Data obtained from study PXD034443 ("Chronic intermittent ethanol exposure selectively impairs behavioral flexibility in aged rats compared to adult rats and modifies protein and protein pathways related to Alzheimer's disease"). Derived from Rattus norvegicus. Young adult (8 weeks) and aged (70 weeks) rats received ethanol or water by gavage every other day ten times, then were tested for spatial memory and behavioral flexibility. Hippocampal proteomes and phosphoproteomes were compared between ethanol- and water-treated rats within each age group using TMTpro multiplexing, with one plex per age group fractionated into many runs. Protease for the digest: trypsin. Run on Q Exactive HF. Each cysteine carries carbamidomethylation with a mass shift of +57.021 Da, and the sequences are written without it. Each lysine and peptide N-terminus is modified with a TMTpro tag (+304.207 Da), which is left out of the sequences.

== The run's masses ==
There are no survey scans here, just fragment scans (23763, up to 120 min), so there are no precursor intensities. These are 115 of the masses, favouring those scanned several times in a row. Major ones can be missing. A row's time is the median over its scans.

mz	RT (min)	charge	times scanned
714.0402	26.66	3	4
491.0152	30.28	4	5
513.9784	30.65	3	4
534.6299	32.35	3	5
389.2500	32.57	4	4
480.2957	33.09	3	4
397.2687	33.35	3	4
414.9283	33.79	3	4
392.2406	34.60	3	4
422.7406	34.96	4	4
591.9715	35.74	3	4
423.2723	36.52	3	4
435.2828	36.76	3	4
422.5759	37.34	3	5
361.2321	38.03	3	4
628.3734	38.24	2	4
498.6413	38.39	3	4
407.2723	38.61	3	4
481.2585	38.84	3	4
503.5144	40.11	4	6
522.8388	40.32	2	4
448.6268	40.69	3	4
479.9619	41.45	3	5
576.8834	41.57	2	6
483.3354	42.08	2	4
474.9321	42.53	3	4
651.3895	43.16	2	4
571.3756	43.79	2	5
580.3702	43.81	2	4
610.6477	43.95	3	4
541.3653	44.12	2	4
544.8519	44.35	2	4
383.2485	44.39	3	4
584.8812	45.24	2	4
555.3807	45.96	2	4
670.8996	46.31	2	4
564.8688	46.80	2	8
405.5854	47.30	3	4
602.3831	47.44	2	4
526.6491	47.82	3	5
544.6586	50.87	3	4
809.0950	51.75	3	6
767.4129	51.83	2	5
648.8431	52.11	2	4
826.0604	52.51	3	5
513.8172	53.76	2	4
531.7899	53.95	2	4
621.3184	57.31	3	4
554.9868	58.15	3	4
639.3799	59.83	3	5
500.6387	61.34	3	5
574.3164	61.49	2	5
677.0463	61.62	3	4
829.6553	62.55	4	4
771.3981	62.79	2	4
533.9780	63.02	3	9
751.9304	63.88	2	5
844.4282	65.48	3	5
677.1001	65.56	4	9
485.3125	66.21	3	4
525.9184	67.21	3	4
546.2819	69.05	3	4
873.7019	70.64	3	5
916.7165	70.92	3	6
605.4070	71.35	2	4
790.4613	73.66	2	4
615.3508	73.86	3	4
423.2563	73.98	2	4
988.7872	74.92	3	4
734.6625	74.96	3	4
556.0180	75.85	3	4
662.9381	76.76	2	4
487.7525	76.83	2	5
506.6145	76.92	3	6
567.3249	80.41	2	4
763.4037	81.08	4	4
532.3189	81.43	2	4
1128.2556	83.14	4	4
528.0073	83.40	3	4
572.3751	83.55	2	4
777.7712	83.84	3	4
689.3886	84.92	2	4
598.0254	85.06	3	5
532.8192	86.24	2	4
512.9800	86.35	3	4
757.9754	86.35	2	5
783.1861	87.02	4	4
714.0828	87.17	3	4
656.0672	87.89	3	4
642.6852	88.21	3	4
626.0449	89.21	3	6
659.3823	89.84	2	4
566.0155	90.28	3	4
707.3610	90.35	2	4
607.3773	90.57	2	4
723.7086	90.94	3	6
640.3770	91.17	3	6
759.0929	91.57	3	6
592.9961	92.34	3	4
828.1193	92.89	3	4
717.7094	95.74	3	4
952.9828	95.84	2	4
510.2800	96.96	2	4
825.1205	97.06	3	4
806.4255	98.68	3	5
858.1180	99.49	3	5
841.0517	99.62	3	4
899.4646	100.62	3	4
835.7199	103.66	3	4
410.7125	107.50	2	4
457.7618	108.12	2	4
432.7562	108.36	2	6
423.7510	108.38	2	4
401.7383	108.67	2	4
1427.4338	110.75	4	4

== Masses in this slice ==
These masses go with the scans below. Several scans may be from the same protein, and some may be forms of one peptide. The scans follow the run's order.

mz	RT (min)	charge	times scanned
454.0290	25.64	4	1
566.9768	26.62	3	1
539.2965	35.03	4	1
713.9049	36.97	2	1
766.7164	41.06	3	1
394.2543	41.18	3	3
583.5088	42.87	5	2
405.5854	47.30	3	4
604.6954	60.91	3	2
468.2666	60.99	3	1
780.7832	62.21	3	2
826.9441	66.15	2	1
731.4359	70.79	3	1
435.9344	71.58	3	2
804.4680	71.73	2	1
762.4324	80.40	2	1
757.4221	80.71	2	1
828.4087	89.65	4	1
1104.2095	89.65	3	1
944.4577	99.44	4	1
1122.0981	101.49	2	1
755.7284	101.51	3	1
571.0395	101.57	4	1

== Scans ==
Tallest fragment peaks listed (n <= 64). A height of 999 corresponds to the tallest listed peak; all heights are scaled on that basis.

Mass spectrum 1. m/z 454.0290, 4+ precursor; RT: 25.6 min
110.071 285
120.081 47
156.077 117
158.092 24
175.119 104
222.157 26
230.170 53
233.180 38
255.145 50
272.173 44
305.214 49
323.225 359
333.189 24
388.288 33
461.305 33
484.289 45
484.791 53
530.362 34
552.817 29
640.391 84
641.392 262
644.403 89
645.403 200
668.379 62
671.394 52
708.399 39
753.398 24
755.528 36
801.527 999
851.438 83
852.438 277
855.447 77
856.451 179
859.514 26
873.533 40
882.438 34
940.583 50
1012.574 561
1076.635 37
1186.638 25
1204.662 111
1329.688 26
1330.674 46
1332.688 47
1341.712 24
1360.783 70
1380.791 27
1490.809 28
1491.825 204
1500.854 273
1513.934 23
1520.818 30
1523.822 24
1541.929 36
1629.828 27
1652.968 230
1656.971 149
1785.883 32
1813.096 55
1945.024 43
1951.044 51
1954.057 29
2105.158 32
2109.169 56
Suggested sequence: CKDPKPR
Estimated confidence: 85%
Source protein: Myocardin related transcription factor B (Mrtfb, A0A8I6GJE3)
Ions assigned: 801.527 y4, 1012.574 b3, 175.119 y1, 1813.096 precursor, 255.145 y2-NH3, 305.214 intact tag, 272.173 y2, 1541.929 b5, 158.092 y1-NH3, 1513.934 a5

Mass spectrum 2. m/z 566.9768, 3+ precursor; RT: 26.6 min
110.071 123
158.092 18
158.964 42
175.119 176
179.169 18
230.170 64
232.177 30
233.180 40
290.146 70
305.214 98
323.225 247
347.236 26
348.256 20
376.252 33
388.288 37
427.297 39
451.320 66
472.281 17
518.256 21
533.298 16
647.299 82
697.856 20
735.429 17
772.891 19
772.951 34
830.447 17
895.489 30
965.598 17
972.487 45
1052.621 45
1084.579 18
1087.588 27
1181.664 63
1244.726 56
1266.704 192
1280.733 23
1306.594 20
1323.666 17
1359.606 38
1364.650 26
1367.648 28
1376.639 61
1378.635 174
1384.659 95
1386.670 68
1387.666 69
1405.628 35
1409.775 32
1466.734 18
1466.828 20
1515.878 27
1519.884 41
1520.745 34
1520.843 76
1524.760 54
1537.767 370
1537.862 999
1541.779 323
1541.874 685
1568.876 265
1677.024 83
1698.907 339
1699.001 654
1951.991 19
Suggested sequence: AKEDEVEDR
Estimated confidence: 90%
Source protein: TP53-binding protein 1 (Tp53bp1, F1M842)
Ions assigned: 1698.907 precursor, 175.119 y1, 305.214 intact tag, 647.299 y5, 290.146 y2, 1181.664 b5, 1052.621 b4, 376.252 b1, 1409.775 b7, 1280.733 b6, 518.256 y4, 348.256 a1, 158.092 y1-NH3, 1323.666 y8

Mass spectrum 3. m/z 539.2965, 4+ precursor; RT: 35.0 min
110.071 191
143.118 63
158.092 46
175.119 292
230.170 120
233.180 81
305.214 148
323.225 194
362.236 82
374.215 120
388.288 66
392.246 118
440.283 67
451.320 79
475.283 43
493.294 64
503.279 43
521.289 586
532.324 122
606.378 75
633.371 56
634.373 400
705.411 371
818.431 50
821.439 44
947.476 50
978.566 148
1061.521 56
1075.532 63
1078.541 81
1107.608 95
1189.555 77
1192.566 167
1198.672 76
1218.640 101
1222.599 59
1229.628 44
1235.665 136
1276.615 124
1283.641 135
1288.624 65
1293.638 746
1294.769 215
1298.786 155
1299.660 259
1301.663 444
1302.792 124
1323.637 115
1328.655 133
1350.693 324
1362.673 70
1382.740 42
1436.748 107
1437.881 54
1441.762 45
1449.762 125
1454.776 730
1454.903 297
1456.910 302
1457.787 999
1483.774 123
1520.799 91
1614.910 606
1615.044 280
Suggested sequence: SEIAVDQEGKDQAR
Estimated confidence: 99%
Source protein: Ras and Rab interactor 1 (Rin1, M0R999)
Ions assigned: 521.289 b2, 634.373 b3, 705.411 b4, 1350.693 y9, 175.119 y1, 978.566 y6, 305.214 intact tag, 1235.665 y8, 1449.762 y10, 374.215 y3, 392.246 b1, 1218.640 y8-NH3, 1107.608 y7, 1520.799 y11, 606.378 a3, 493.294 a2, 158.092 y1-NH3, 503.279 b2-H2O

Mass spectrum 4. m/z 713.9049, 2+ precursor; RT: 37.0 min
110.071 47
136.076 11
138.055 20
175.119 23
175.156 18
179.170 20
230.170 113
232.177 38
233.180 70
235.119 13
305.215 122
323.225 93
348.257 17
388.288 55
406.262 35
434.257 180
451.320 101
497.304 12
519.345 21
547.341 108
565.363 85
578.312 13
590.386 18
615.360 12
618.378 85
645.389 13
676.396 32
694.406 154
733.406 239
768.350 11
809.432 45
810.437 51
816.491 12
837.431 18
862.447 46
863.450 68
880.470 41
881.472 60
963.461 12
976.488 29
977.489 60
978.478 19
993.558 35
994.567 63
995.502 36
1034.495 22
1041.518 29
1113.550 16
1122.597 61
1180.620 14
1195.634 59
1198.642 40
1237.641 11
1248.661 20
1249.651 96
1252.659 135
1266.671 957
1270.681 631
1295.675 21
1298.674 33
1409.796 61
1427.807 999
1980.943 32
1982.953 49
Suggested sequence: ELADENK
Estimated confidence: 99%
Source protein: Caveolae-associated protein 2 (Cavin2, Q66H98)
Ions assigned: 733.406 b4, 434.257 b1, 694.406 y3, 305.215 intact tag, 547.341 b2, 451.320 y1, 618.378 b3, 565.363 y2, 863.450 y5-NH3, 862.447 b5, 809.432 y4, 880.470 y5, 406.262 a1, 993.558 y6, 676.396 y3-H2O, 976.488 b6, 519.345 a2, 590.386 a3

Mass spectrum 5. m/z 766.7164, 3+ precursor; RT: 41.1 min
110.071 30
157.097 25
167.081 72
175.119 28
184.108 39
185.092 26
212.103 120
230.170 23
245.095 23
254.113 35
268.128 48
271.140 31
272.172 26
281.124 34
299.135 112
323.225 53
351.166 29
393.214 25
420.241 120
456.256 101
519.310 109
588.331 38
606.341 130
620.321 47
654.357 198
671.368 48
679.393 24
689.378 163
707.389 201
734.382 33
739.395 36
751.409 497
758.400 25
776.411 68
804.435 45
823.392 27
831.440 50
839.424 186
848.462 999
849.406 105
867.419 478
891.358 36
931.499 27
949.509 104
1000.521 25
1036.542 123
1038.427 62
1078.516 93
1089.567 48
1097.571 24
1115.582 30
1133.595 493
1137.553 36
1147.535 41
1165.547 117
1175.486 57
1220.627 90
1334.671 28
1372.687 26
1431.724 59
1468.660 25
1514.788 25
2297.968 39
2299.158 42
Suggested sequence: DVSTCPNSPSTPPPTPSPR
Estimated confidence: 99%
Source protein: SOS Ras/Rho guanine nucleotide exchange factor 2 (Sos2, A0ABK0M1M3)
Ions assigned: 848.462 y8, 751.409 y7, 1133.595 y11, 867.419 b5, 707.389 b4, 654.357 y6, 839.424 a5, 689.378 b4-H2O, 606.341 b3, 1036.542 y10, 420.241 b1, 212.103 int(PN), 1165.547 b8, 299.135 int(PNS), 519.310 b2, 849.406 b5-H2O, 949.509 y9, 456.256 y4, 1078.516 b7, 1220.627 y12, 167.081 int(SP-H2O), 1431.724 y14, 831.440 y8-NH3, 1147.535 b8-H2O, 184.108 int(PN-CO), 588.331 b3-H2O, 1137.553 a8, 281.124 int(PNS-H2O), 734.382 y7-NH3, 1115.582 y11-H2O, 1334.671 y13, 175.119 y1, 931.499 y9-H2O, 272.172 y2, 185.092 int(SP), 393.214 int(TPPP), 157.097 int(SP-CO), 679.393 a4

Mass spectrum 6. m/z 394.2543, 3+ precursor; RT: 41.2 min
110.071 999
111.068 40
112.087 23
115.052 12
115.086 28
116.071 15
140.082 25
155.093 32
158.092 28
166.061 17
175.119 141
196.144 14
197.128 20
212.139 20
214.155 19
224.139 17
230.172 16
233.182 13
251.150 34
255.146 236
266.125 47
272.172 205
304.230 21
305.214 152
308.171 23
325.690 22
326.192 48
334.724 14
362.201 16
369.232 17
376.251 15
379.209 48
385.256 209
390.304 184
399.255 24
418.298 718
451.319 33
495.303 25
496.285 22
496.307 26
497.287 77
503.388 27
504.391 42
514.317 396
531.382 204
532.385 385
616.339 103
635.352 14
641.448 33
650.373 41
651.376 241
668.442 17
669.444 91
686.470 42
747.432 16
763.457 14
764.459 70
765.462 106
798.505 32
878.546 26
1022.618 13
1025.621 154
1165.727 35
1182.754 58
Suggested sequence: LLHQLPR
Estimated confidence: 99%
Source protein: Protein tweety homolog 1 (Ttyh1, P0C5X8)
Ions assigned: 110.071 Imm-H, 418.298 b1, 255.146 y2-NH3, 385.256 y3, 272.172 y2, 531.382 b2, 390.304 a1, 305.214 intact tag, 175.119 y1, 379.209 int(LHQ), 266.125 int(HQ), 650.373 y5, 251.150 int(LH), 158.092 y1-NH3, 503.388 a2, 495.303 y4-H2O, 112.087 Imm-R-NH3, 325.690 y5(2+), 496.285 y4-NH3, 668.442 b3, 334.724 b3(2+), 763.457 y6

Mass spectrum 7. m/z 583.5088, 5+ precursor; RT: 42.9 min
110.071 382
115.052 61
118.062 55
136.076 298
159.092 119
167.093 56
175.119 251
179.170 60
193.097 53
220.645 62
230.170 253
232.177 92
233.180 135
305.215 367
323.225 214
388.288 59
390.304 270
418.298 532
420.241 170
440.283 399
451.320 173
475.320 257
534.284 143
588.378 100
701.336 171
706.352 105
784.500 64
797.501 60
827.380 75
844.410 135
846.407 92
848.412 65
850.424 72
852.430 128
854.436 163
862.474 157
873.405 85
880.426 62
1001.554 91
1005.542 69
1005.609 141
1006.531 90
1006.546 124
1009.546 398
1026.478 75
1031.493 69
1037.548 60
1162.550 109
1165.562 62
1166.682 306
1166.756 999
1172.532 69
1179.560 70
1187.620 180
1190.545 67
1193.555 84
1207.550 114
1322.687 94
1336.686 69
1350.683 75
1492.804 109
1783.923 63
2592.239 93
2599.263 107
Suggested sequence: unassigned

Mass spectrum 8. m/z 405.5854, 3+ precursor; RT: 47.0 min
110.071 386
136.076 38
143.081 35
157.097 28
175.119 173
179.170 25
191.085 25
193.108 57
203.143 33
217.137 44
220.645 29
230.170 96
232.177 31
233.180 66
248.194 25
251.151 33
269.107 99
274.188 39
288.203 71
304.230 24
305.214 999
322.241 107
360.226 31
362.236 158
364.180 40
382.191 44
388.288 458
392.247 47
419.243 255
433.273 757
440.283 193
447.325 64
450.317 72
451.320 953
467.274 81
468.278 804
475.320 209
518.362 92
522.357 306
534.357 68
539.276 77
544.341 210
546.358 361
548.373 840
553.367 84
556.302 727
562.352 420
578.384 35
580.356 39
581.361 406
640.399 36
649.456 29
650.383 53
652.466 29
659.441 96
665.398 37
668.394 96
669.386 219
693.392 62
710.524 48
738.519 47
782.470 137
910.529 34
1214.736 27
Suggested sequence: QIIHMLR
Estimated confidence: 99%
Source protein: Ankyrin repeat domain-containing protein 54 (Ankrd54, Q566C8)
Ions assigned: 305.214 intact tag, 433.273 b1, 556.302 y4, 110.071 Imm-H, 546.358 b2, 419.243 y3, 669.386 y5, 175.119 y1, 782.470 y6, 659.441 b3, 518.362 a2, 539.276 y4-NH3, 288.203 y2, 382.191 int(IHM), 1214.736 precursor

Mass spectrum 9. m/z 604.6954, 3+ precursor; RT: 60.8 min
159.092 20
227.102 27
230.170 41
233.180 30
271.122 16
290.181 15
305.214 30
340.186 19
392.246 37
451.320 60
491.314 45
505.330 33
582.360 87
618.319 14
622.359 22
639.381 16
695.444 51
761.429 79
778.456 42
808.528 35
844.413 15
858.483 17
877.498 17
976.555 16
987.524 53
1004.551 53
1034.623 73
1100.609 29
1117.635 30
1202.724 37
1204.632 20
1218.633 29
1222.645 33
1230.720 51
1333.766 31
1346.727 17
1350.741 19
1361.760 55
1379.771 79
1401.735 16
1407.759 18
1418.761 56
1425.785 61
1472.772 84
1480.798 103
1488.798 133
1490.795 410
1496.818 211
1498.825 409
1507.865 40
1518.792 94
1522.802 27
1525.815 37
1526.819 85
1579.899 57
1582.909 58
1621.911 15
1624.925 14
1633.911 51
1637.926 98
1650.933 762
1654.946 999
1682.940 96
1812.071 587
Suggested sequence: SVMRPELIMK
Estimated confidence: 90%
Source protein: V-type proton ATPase 16 kDa proteolipid subunit c (Atp6v0c, P63081)
Ions assigned: 1812.071 precursor, 582.360 y2, 761.429 b4-NH3, 1034.623 y6, 451.320 y1, 1361.760 b9, 987.524 b6-NH3, 1004.551 b6, 1230.720 b8, 695.444 y3, 491.314 b2, 778.456 b4, 392.246 b1, 1202.724 a8, 808.528 y4, 1333.766 a9, 305.214 intact tag, 1117.635 b7, 1100.609 b7-NH3, 622.359 b3, 858.483 b5-NH3, 976.555 a6

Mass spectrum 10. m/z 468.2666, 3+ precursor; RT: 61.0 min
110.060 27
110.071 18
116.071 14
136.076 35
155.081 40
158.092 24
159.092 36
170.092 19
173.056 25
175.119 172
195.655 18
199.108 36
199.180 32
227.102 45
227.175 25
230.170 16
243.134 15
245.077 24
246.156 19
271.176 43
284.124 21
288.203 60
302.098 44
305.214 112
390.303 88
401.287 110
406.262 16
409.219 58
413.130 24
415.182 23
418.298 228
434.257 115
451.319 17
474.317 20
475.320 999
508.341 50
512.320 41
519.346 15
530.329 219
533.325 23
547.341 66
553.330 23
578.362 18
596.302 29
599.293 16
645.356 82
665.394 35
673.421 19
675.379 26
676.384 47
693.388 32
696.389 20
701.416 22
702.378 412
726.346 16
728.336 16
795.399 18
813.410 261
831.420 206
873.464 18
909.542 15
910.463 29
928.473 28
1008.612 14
Suggested sequence: LGPEGDELIR
Estimated confidence: 99%
Source protein: Amino acid transporter (Slc1a4, A6JQ21)
Ions assigned: 475.320 b2, 702.378 y6, 813.410 y7-H2O, 418.298 b1, 530.329 y4, 831.420 y7, 175.119 y1, 305.214 intact tag, 401.287 y3, 390.303 a1, 645.356 y5, 288.203 y2, 227.102 int(PE), 302.098 int(EGD), 271.176 y2-NH3, 512.320 y4-H2O, 155.081 int(GP), 199.108 int(PE-CO), 199.180 int(LI-CO), 910.463 y8-H2O, 928.473 y8, 173.056 int(GD), 227.175 int(LI), 245.077 int(DE), 158.092 y1-NH3, 415.182 int(GDEL), 701.416 b4, 284.124 int(GPE), 673.421 a4, 873.464 b6, 243.134 int(EL)

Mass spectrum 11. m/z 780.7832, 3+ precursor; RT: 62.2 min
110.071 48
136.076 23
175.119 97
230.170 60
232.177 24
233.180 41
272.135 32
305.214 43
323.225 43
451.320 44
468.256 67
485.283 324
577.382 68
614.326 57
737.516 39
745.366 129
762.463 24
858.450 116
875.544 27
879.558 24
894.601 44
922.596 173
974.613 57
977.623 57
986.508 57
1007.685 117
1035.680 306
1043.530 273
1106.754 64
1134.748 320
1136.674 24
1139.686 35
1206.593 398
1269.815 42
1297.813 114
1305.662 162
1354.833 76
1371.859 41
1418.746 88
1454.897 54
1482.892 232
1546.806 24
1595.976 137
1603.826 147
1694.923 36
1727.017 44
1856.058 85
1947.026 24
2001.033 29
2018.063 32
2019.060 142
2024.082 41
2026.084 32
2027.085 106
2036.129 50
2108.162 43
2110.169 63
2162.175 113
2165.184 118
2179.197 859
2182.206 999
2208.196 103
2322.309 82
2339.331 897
Suggested sequence: KGQLVYGQLMEPVNR
Estimated confidence: 99%
Source protein: Family with sequence similarity 171, member B (Fam171b, D3ZTG3)
Ions assigned: 1206.593 y10, 485.283 y4, 1134.748 b5, 1035.680 b4, 1043.530 y9, 1482.892 b8, 922.596 b3, 1305.662 y11, 1603.826 y14, 1595.976 b9, 745.366 y6, 1007.685 a4, 858.450 y7, 1297.813 b6, 175.119 y1, 1418.746 y12, 1856.058 b11, 1354.833 b7, 468.256 y4-NH3, 1106.754 a5, 986.508 y8, 614.326 y5, 1454.897 a8, 1727.017 b10, 894.601 a3, 305.214 intact tag, 1269.815 a6, 737.516 b1, 272.135 y2-NH3, 1546.806 y13, 136.076 Imm-Y

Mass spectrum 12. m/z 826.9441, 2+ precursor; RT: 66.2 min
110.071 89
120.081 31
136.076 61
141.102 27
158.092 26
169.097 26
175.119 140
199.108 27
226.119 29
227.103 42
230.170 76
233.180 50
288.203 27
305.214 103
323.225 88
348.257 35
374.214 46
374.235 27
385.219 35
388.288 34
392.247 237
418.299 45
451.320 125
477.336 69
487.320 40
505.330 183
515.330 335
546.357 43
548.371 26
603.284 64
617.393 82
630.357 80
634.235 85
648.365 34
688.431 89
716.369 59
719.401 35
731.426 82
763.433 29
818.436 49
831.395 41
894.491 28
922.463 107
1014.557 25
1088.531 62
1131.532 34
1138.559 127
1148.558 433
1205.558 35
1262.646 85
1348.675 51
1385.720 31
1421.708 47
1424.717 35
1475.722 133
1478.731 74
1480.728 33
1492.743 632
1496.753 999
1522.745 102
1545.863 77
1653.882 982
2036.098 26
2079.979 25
Suggested sequence: SIPEYEDINLR
Estimated confidence: 99%
Source protein: Holocarboxylase synthetase (Hlcs, D4AA38)
Ions assigned: 1148.558 y9, 515.330 y4, 392.247 b1, 505.330 b2, 175.119 y1, 1138.559 b7, 922.463 y7, 305.214 intact tag, 634.235 int(PEYED), 731.426 b4, 630.357 y5, 477.336 a2, 136.076 Imm-Y, 818.436 precursor-NH3(2+), 487.320 b2-H2O, 385.219 y3-NH3, 1131.532 y9-NH3, 894.491 b5, 288.203 y2, 158.092 y1-NH3

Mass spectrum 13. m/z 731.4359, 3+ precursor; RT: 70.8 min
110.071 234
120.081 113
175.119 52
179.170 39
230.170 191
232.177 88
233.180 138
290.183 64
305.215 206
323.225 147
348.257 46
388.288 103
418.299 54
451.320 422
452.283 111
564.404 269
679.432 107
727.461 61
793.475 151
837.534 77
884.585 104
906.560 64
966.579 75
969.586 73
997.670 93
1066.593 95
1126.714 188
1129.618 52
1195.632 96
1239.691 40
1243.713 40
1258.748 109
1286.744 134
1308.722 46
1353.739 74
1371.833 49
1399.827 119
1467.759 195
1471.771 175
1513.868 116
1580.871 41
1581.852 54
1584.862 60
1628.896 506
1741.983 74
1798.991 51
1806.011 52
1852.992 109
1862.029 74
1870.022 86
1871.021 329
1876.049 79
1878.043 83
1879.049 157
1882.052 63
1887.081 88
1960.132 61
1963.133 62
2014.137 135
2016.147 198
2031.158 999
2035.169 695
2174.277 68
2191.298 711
Suggested sequence: FKIECLNDIK
Estimated confidence: 99%
Source protein: phosphatidate phosphatase (Lpin2, A0A0G2JY62)
Ions assigned: 1628.896 b8, 451.320 y1, 564.404 y2, 305.215 intact tag, 1126.714 b4, 793.475 y4, 1286.744 b5, 1399.827 b6, 1513.868 b7, 120.081 Imm-F, 452.283 b1, 1258.748 a5, 679.432 y3, 884.585 b2, 1195.632 y7, 1066.593 y6, 997.670 b3, 1741.983 b9, 906.560 y5, 1371.833 a6, 1308.722 y8

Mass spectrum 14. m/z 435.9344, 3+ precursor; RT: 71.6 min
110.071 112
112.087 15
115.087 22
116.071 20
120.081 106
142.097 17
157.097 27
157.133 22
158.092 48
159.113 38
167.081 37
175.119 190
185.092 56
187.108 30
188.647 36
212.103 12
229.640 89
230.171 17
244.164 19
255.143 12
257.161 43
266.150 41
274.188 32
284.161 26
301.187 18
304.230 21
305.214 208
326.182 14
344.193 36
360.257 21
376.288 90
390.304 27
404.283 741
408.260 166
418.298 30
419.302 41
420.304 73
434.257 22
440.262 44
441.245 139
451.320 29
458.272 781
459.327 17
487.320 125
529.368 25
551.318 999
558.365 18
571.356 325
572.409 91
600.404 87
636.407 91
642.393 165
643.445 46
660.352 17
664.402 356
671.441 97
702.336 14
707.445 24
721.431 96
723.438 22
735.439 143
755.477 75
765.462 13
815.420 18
Suggested sequence: VM(+15.99)LALPSVR
Estimated confidence: 99%
Source protein: Protein phosphatase 1 regulatory subunit 7 (Ppp1r7, Q5HZV9)
Ions assigned: 551.318 b2, 458.272 y4, 404.283 b1, 664.402 b3, 571.356 y5, 305.214 intact tag, 175.119 y1, 642.393 y6, 735.439 b4, 441.245 y4-NH3, 487.320 b2-CH4SO, 671.441 b4-CH4SO, 636.407 a3, 376.288 a1, 229.640 y4(2+), 600.404 b3-CH4SO, 755.477 y7, 185.092 int(PS), 158.092 y1-NH3, 440.262 y4-H2O, 257.161 y2-NH3, 266.150 int(PSV-H2O), 159.113 int(SV-CO), 167.081 int(PS-H2O), 344.193 y3-NH3, 274.188 y2, 187.108 int(SV), 157.097 int(PS-CO), 284.161 int(PSV), 707.445 a4, 112.087 Imm-R-NH3

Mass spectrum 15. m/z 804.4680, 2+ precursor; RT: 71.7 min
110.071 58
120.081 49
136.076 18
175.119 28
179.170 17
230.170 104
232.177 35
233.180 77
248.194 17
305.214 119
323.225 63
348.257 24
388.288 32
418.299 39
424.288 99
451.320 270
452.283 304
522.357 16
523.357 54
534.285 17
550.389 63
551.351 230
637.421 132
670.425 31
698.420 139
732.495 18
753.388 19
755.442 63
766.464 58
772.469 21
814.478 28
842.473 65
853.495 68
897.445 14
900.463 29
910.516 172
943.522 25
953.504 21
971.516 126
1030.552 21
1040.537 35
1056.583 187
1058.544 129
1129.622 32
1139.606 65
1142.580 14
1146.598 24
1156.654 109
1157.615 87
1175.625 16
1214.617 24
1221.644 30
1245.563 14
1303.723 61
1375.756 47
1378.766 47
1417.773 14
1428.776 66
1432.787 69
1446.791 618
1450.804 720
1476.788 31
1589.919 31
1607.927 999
Suggested sequence: FVFGSESVK
Estimated confidence: 99%
Source protein: E3 SUMO-protein ligase RanBP2 (Ranbp2, A0A8I5YC36)
Ions assigned: 1607.927 precursor, 452.283 b1, 451.320 y1, 551.351 b2, 910.516 y6, 698.420 b3, 637.421 y3, 1058.544 b7, 971.516 b6, 305.214 intact tag, 1156.654 y8, 424.288 a1, 1157.615 b8, 853.495 y5, 1139.606 b8-H2O, 842.473 b5, 550.389 y2, 755.442 b4, 766.464 y4, 523.357 a2, 120.081 Imm-F, 1040.537 b7-H2O, 1129.622 a8, 670.425 a3, 814.478 a5, 943.522 a6, 1030.552 a7, 953.504 b6-H2O

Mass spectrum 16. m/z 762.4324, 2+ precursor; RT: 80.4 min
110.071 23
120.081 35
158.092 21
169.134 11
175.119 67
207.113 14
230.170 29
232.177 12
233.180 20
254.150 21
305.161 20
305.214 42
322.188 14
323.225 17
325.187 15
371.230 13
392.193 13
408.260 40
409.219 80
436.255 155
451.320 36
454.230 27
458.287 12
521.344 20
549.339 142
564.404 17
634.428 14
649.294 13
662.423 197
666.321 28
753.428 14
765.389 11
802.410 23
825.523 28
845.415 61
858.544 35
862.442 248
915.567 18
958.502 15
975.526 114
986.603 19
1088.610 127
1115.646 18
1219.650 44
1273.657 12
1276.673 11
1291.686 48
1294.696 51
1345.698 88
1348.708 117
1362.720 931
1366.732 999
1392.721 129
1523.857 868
Suggested sequence: MILPVGAESFR
Estimated confidence: 99%
Source protein: Gamma-enolase (Eno2, P07323)
Ions assigned: 1523.857 precursor, 862.442 y8, 662.423 b3, 436.255 b1, 549.339 b2, 1088.610 y10, 975.526 y9, 409.219 y3, 175.119 y1, 845.415 y8-NH3, 305.214 intact tag, 408.260 a1, 120.081 Imm-F, 858.544 b5, 666.321 y6, 454.230 int(PVGAE), 254.150 int(PVG), 158.092 y1-NH3, 521.344 a2, 305.161 y2-NH3, 986.603 b7, 915.567 b6, 1115.646 b8, 325.187 int(PVGA), 958.502 y9-NH3, 634.428 a3, 322.188 y2, 753.428 precursor-H2O(2+), 649.294 y6-NH3, 392.193 y3-NH3, 765.389 y7

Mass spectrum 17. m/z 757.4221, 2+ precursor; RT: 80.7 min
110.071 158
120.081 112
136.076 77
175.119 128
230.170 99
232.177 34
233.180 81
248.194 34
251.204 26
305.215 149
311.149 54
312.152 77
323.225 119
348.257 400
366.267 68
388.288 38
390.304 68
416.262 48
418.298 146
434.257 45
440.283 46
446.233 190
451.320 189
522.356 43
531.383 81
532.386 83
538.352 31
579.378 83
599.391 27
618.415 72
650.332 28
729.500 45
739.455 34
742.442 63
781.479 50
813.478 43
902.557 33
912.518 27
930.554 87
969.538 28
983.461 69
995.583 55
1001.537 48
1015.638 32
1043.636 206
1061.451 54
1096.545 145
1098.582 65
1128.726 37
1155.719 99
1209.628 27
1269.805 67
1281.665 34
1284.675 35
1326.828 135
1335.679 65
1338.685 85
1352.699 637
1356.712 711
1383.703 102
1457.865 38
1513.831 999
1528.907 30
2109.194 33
Suggested sequence: ILSYMGELQR
Estimated confidence: 90%
Source protein: Rhotekin (Rtkn, Q6V7V2)
Ions assigned: 1513.831 precursor, 305.215 intact tag, 418.298 b1, 1096.545 y9, 175.119 y1, 531.383 b2, 136.076 Imm-Y, 618.415 b3, 983.461 y8, 390.304 a1, 1098.582 b7, 781.479 b4, 416.262 y3, 969.538 b6, 912.518 b5

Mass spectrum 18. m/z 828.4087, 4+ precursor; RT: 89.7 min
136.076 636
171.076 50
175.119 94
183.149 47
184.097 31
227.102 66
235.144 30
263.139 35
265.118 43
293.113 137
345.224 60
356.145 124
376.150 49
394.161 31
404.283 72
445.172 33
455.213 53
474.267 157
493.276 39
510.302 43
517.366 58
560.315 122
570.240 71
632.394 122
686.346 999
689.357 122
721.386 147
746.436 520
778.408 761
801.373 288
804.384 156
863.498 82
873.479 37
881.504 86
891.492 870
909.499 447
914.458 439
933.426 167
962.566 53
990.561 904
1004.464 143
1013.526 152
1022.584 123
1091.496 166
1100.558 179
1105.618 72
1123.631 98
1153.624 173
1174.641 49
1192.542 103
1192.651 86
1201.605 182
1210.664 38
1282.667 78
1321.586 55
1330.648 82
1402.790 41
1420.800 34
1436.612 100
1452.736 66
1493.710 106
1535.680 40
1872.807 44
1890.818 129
Suggested sequence: VLDNYLTSPLPEEVDETSAEDEGISQR
Estimated confidence: 99%
Source protein: Chloride intracellular channel protein 1 (Clic1, Q6MG61)
Ions assigned: 891.492 b5-H2O, 136.076 Imm-Y, 746.436 b4, 909.499 b5, 933.426 y8, 1091.496 y10, 804.384 y7, 1004.464 y9, 1890.818 y17, 356.145 int(PEE), 1022.584 b6, 632.394 b3, 689.357 y6, 560.315 y5, 1192.542 y11, 1436.612 y13, 1123.631 b7, 175.119 y1, 881.504 a5, 1192.651 b8-H2O, 1105.618 b7-H2O, 404.283 b1, 570.240 int(PEEVD), 227.102 int(PE), 517.366 b2, 1321.586 y12, 455.213 int(PEEV), 1872.807 y17-H2O, 1402.790 b10-H2O, 1535.680 y14, 1210.664 b8, 1420.800 b10

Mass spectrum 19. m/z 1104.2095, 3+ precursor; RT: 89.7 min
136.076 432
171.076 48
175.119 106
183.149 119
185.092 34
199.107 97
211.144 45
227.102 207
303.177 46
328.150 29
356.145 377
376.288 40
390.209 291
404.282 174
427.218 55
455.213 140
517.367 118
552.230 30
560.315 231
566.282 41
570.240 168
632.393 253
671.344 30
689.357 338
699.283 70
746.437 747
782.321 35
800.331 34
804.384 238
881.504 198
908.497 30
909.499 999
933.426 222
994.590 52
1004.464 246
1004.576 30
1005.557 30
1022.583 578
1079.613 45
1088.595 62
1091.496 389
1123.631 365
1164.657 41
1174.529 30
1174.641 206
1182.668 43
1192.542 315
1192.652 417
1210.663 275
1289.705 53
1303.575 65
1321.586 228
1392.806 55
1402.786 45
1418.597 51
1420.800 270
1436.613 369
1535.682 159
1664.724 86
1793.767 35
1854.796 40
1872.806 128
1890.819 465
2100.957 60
The same neutral mass as scan 18, in a different charge state and at about the same time. Shared peaks include scan 18's y8, y9, y10, y11, y12, y13, y14 and y17.
Suggested sequence: VLDNYLTSPLPEEVDETSAEDEGISQR
Estimated confidence: 99%
Source protein: Chloride intracellular channel protein 1 (Clic1, Q6MG61)
Ions assigned: 909.499 b5, 746.437 b4, 1022.583 b6, 1890.819 y17, 136.076 Imm-Y, 1192.652 b8-H2O, 1091.496 y10, 356.145 int(PEE), 1436.613 y13, 1123.631 b7, 689.357 y6, 1192.542 y11, 390.209 y3, 1210.663 b8, 1420.800 b10, 632.393 b3, 1004.464 y9, 804.384 y7, 560.315 y5, 1321.586 y12, 933.426 y8, 227.102 int(PE), 881.504 a5, 404.282 b1, 570.240 int(PEEVD), 1535.682 y14, 455.213 int(PEEV), 1872.806 y17-H2O, 183.149 int(PL-CO), 517.367 b2, 175.119 y1, 199.107 int(PE-CO), 1664.724 y15, 699.283 int(PEEVDE), 1303.575 y12-H2O, 2100.957 y19, 1392.806 a10, 1289.705 b9-H2O, 994.590 a6, 1418.597 y13-H2O, 303.177 y2, 211.144 int(PL), 1402.786 b10-H2O, 1182.668 a8, 566.282 int(PLPEE), 376.288 a1, 1793.767 y16, 185.092 int(SP), 671.344 y6-H2O, 1004.576 b6-H2O, 1174.529 y11-H2O, 1005.557 b6-NH3

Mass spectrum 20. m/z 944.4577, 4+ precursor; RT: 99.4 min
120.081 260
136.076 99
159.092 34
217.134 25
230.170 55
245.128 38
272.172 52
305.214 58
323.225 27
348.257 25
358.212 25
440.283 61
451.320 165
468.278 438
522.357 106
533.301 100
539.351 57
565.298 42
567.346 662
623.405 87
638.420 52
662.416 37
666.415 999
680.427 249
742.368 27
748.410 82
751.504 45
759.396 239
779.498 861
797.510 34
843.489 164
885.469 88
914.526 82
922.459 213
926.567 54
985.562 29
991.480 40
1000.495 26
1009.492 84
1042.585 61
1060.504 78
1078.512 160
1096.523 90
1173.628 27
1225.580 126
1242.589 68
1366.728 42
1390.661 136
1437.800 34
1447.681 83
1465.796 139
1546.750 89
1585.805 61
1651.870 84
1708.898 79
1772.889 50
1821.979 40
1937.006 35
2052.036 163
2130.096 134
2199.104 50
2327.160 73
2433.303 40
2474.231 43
Suggested sequence: NNPEYSSFFGVM(+15.99)GASSAMVFSAMGAAYGTAK
Estimated confidence: 50%
Other candidates: NNPEYSSFFGVMGASSAM(+15.99)VFSAMGAAYGTAK, probability 45%; NNPEYSSFFGVMGASSAMVFSAM(+15.99)GAAYGTAK, probability 5%
Source protein: V-type proton ATPase 16 kDa proteolipid subunit c (Atp6v0c, P63081)
Ions assigned for the leading candidate: 120.081 Imm-F, 680.427 y4, 759.396 b4, 922.459 b5, 451.320 y1, 843.489 y5, 1078.512 b7-H2O, 1390.661 b9, 1225.580 b8-H2O, 522.357 y2, 533.301 b2, 136.076 Imm-Y, 1096.523 b7, 1546.750 b11, 623.405 y3, 1009.492 b6, 1447.681 b10, 914.526 y6, 1042.585 y8, 305.214 intact tag, 991.480 b6-H2O, 662.416 y4-H2O, 985.562 y7, 1173.628 y9, 742.368 b4-NH3

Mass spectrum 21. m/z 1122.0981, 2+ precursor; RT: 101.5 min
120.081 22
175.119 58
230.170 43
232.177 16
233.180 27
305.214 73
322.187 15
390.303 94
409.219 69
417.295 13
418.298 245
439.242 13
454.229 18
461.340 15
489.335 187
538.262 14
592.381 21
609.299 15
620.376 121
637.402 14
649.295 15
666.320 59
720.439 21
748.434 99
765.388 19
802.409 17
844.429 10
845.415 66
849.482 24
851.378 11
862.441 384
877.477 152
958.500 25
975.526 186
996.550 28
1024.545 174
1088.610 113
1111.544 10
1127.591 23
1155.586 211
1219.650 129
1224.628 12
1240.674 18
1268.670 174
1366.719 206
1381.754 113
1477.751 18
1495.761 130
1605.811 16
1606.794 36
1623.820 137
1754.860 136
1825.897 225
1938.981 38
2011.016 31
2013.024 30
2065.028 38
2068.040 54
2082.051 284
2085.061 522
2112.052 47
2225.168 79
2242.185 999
Against scan 16, this peptide measures about 719.33 Da heavier. Shared peaks include that scan's y1, y2, y3, y6, y7, y8, y9 and y10. Shifted by that mass: that scan's b1 to 1155.586 (b7 here), b2 to 1268.670 (b8 here), b3 to 1381.754 (b9 here).
Suggested sequence: LAMQEFMILPVGAESFR
Estimated confidence: 99%
Source protein: Gamma-enolase (Eno2, P07323)
Ions assigned: 862.441 y8, 418.298 b1, 1825.897 y16, 1155.586 b7, 1366.719 y12, 489.335 b2, 975.526 y9, 1268.670 b8, 1024.545 b6, 877.477 b5, 1623.820 y14, 1754.860 y15, 1495.761 y13, 1219.650 y11, 620.376 b3, 1381.754 b9, 1088.610 y10, 748.434 b4, 390.303 a1, 305.214 intact tag, 409.219 y3, 845.415 y8-NH3, 666.320 y6, 175.119 y1, 1606.794 y14-NH3, 996.550 a6, 958.500 y9-NH3, 849.482 a5, 1127.591 a7, 120.081 Imm-F, 720.439 a4, 592.381 a3, 765.388 y7, 1477.751 y13-H2O, 454.229 int(PVGAE), 1240.674 a8, 1605.811 y14-H2O, 609.299 y5, 322.187 y2, 649.295 y6-NH3, 461.340 a2, 538.262 y4, 844.429 y8-H2O

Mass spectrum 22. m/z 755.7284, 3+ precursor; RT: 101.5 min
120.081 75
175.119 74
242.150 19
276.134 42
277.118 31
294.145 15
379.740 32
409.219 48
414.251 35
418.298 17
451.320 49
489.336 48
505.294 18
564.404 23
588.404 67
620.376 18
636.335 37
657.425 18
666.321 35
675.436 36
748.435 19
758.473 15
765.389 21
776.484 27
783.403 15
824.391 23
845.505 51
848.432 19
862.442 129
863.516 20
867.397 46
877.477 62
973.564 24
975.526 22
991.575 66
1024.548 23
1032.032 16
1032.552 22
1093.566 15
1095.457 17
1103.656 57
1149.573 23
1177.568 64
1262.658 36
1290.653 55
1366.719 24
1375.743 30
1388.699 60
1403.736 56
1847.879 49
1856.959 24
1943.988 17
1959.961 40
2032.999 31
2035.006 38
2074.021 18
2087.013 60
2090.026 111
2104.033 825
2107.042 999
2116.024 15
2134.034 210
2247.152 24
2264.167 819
Suggested sequence: none found

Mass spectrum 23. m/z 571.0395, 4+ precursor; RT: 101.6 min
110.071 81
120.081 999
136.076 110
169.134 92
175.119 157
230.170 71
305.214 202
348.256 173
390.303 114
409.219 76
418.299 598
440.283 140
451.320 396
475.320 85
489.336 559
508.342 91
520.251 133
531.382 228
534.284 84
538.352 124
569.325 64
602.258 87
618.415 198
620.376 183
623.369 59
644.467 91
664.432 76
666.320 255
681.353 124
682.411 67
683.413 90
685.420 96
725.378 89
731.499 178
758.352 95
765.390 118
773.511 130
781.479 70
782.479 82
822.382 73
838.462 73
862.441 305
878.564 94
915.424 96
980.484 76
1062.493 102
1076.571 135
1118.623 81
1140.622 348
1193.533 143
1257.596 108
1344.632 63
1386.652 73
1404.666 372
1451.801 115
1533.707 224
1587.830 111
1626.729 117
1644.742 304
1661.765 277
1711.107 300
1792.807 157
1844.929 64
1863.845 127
Compared with scan 21, the neutral mass is about 37.95 Da heavier. Recurring here: scan 21's b1, b2, b3, y1, y3, y6, y7 and y8. Moved by the same mass: that scan's b5 to 915.424, b6 to 1062.493, b7 to 1193.533, y13 to 1533.707, y14 to 1661.765.
Suggested sequence: LAMQEFMILPVGAESFR with a calcium ion in place of two protons (+37.947 Da) (unlocalised)
Estimated confidence: 90%
Source protein: Gamma-enolase (Eno2, P07323)
Ions assigned: 120.081 Imm-F, 418.299 b1, 489.336 b2, 862.441 y8, 1644.742 y14-NH3, 1661.765 y14, 666.320 y6, 1533.707 y13, 305.214 intact tag, 620.376 b3, 1792.807 y15, 175.119 y1, 1193.533 b7, 520.251 y4-H2O, 1863.845 y16, 765.390 y7, 390.303 a1, 1062.493 b6, 915.424 b5, 758.352 y13-H2O(2+), 409.219 y3, 822.382 y14-H2O(2+)

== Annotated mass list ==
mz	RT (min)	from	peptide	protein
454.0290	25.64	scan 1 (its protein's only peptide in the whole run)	CKDPKPR	Mrtfb (rests on one peptide)
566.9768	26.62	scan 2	AKEDEVEDR	Tp53bp1
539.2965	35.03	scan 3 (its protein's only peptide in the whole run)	SEIAVDQEGKDQAR	Rin1 (rests on one peptide)
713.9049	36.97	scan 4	ELADENK	Cavin2
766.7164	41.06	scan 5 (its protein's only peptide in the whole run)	DVSTCPNSPSTPPPTPSPR	Sos2 (rests on one peptide)
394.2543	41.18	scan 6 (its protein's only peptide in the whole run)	LLHQLPR	Ttyh1 (rests on one peptide)
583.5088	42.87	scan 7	unlabelled	-
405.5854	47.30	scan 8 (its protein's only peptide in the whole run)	QIIHMLR	Ankrd54 (rests on one peptide)
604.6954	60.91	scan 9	SVMRPELIMK	Atp6v0c
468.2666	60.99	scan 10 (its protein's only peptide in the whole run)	LGPEGDELIR	Slc1a4 (rests on one peptide)
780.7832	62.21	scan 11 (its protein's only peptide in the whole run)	KGQLVYGQLMEPVNR	Fam171b (rests on one peptide)
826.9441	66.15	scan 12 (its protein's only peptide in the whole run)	SIPEYEDINLR	Hlcs (rests on one peptide)
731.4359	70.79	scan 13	FKIECLNDIK	Lpin2
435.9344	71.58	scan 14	VM(+15.99)LALPSVR	Ppp1r7
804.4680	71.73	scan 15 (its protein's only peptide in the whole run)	FVFGSESVK	Ranbp2 (rests on one peptide)
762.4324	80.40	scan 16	MILPVGAESFR	Eno2
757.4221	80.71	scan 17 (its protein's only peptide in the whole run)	ILSYMGELQR	Rtkn (rests on one peptide)
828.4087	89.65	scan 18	VLDNYLTSPLPEEVDETSAEDEGISQR	Clic1
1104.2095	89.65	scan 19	VLDNYLTSPLPEEVDETSAEDEGISQR	Clic1
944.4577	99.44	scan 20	NNPEYSSFFGVM(+15.99)GASSAMVFSAMGAAYGTAK (site uncertain)	Atp6v0c
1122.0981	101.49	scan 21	LAMQEFMILPVGAESFR	Eno2
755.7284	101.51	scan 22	unlabelled	-
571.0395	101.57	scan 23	LAMQEFMILPVGAESFR + a calcium ion in place of two protons (+37.947 Da) (site open)	Eno2

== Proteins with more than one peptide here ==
- Scans 9 and 20: 2 peptides of V-type proton ATPase 16 kDa proteolipid subunit c (Atp6v0c, P63081). These scans cover residues 6-36 and 45-54 of its 155 residues.
- Scans 16, 21 and 23: 2 peptides of Gamma-enolase (Eno2, P07323). These scans cover residues 163-179 of its 434 residues.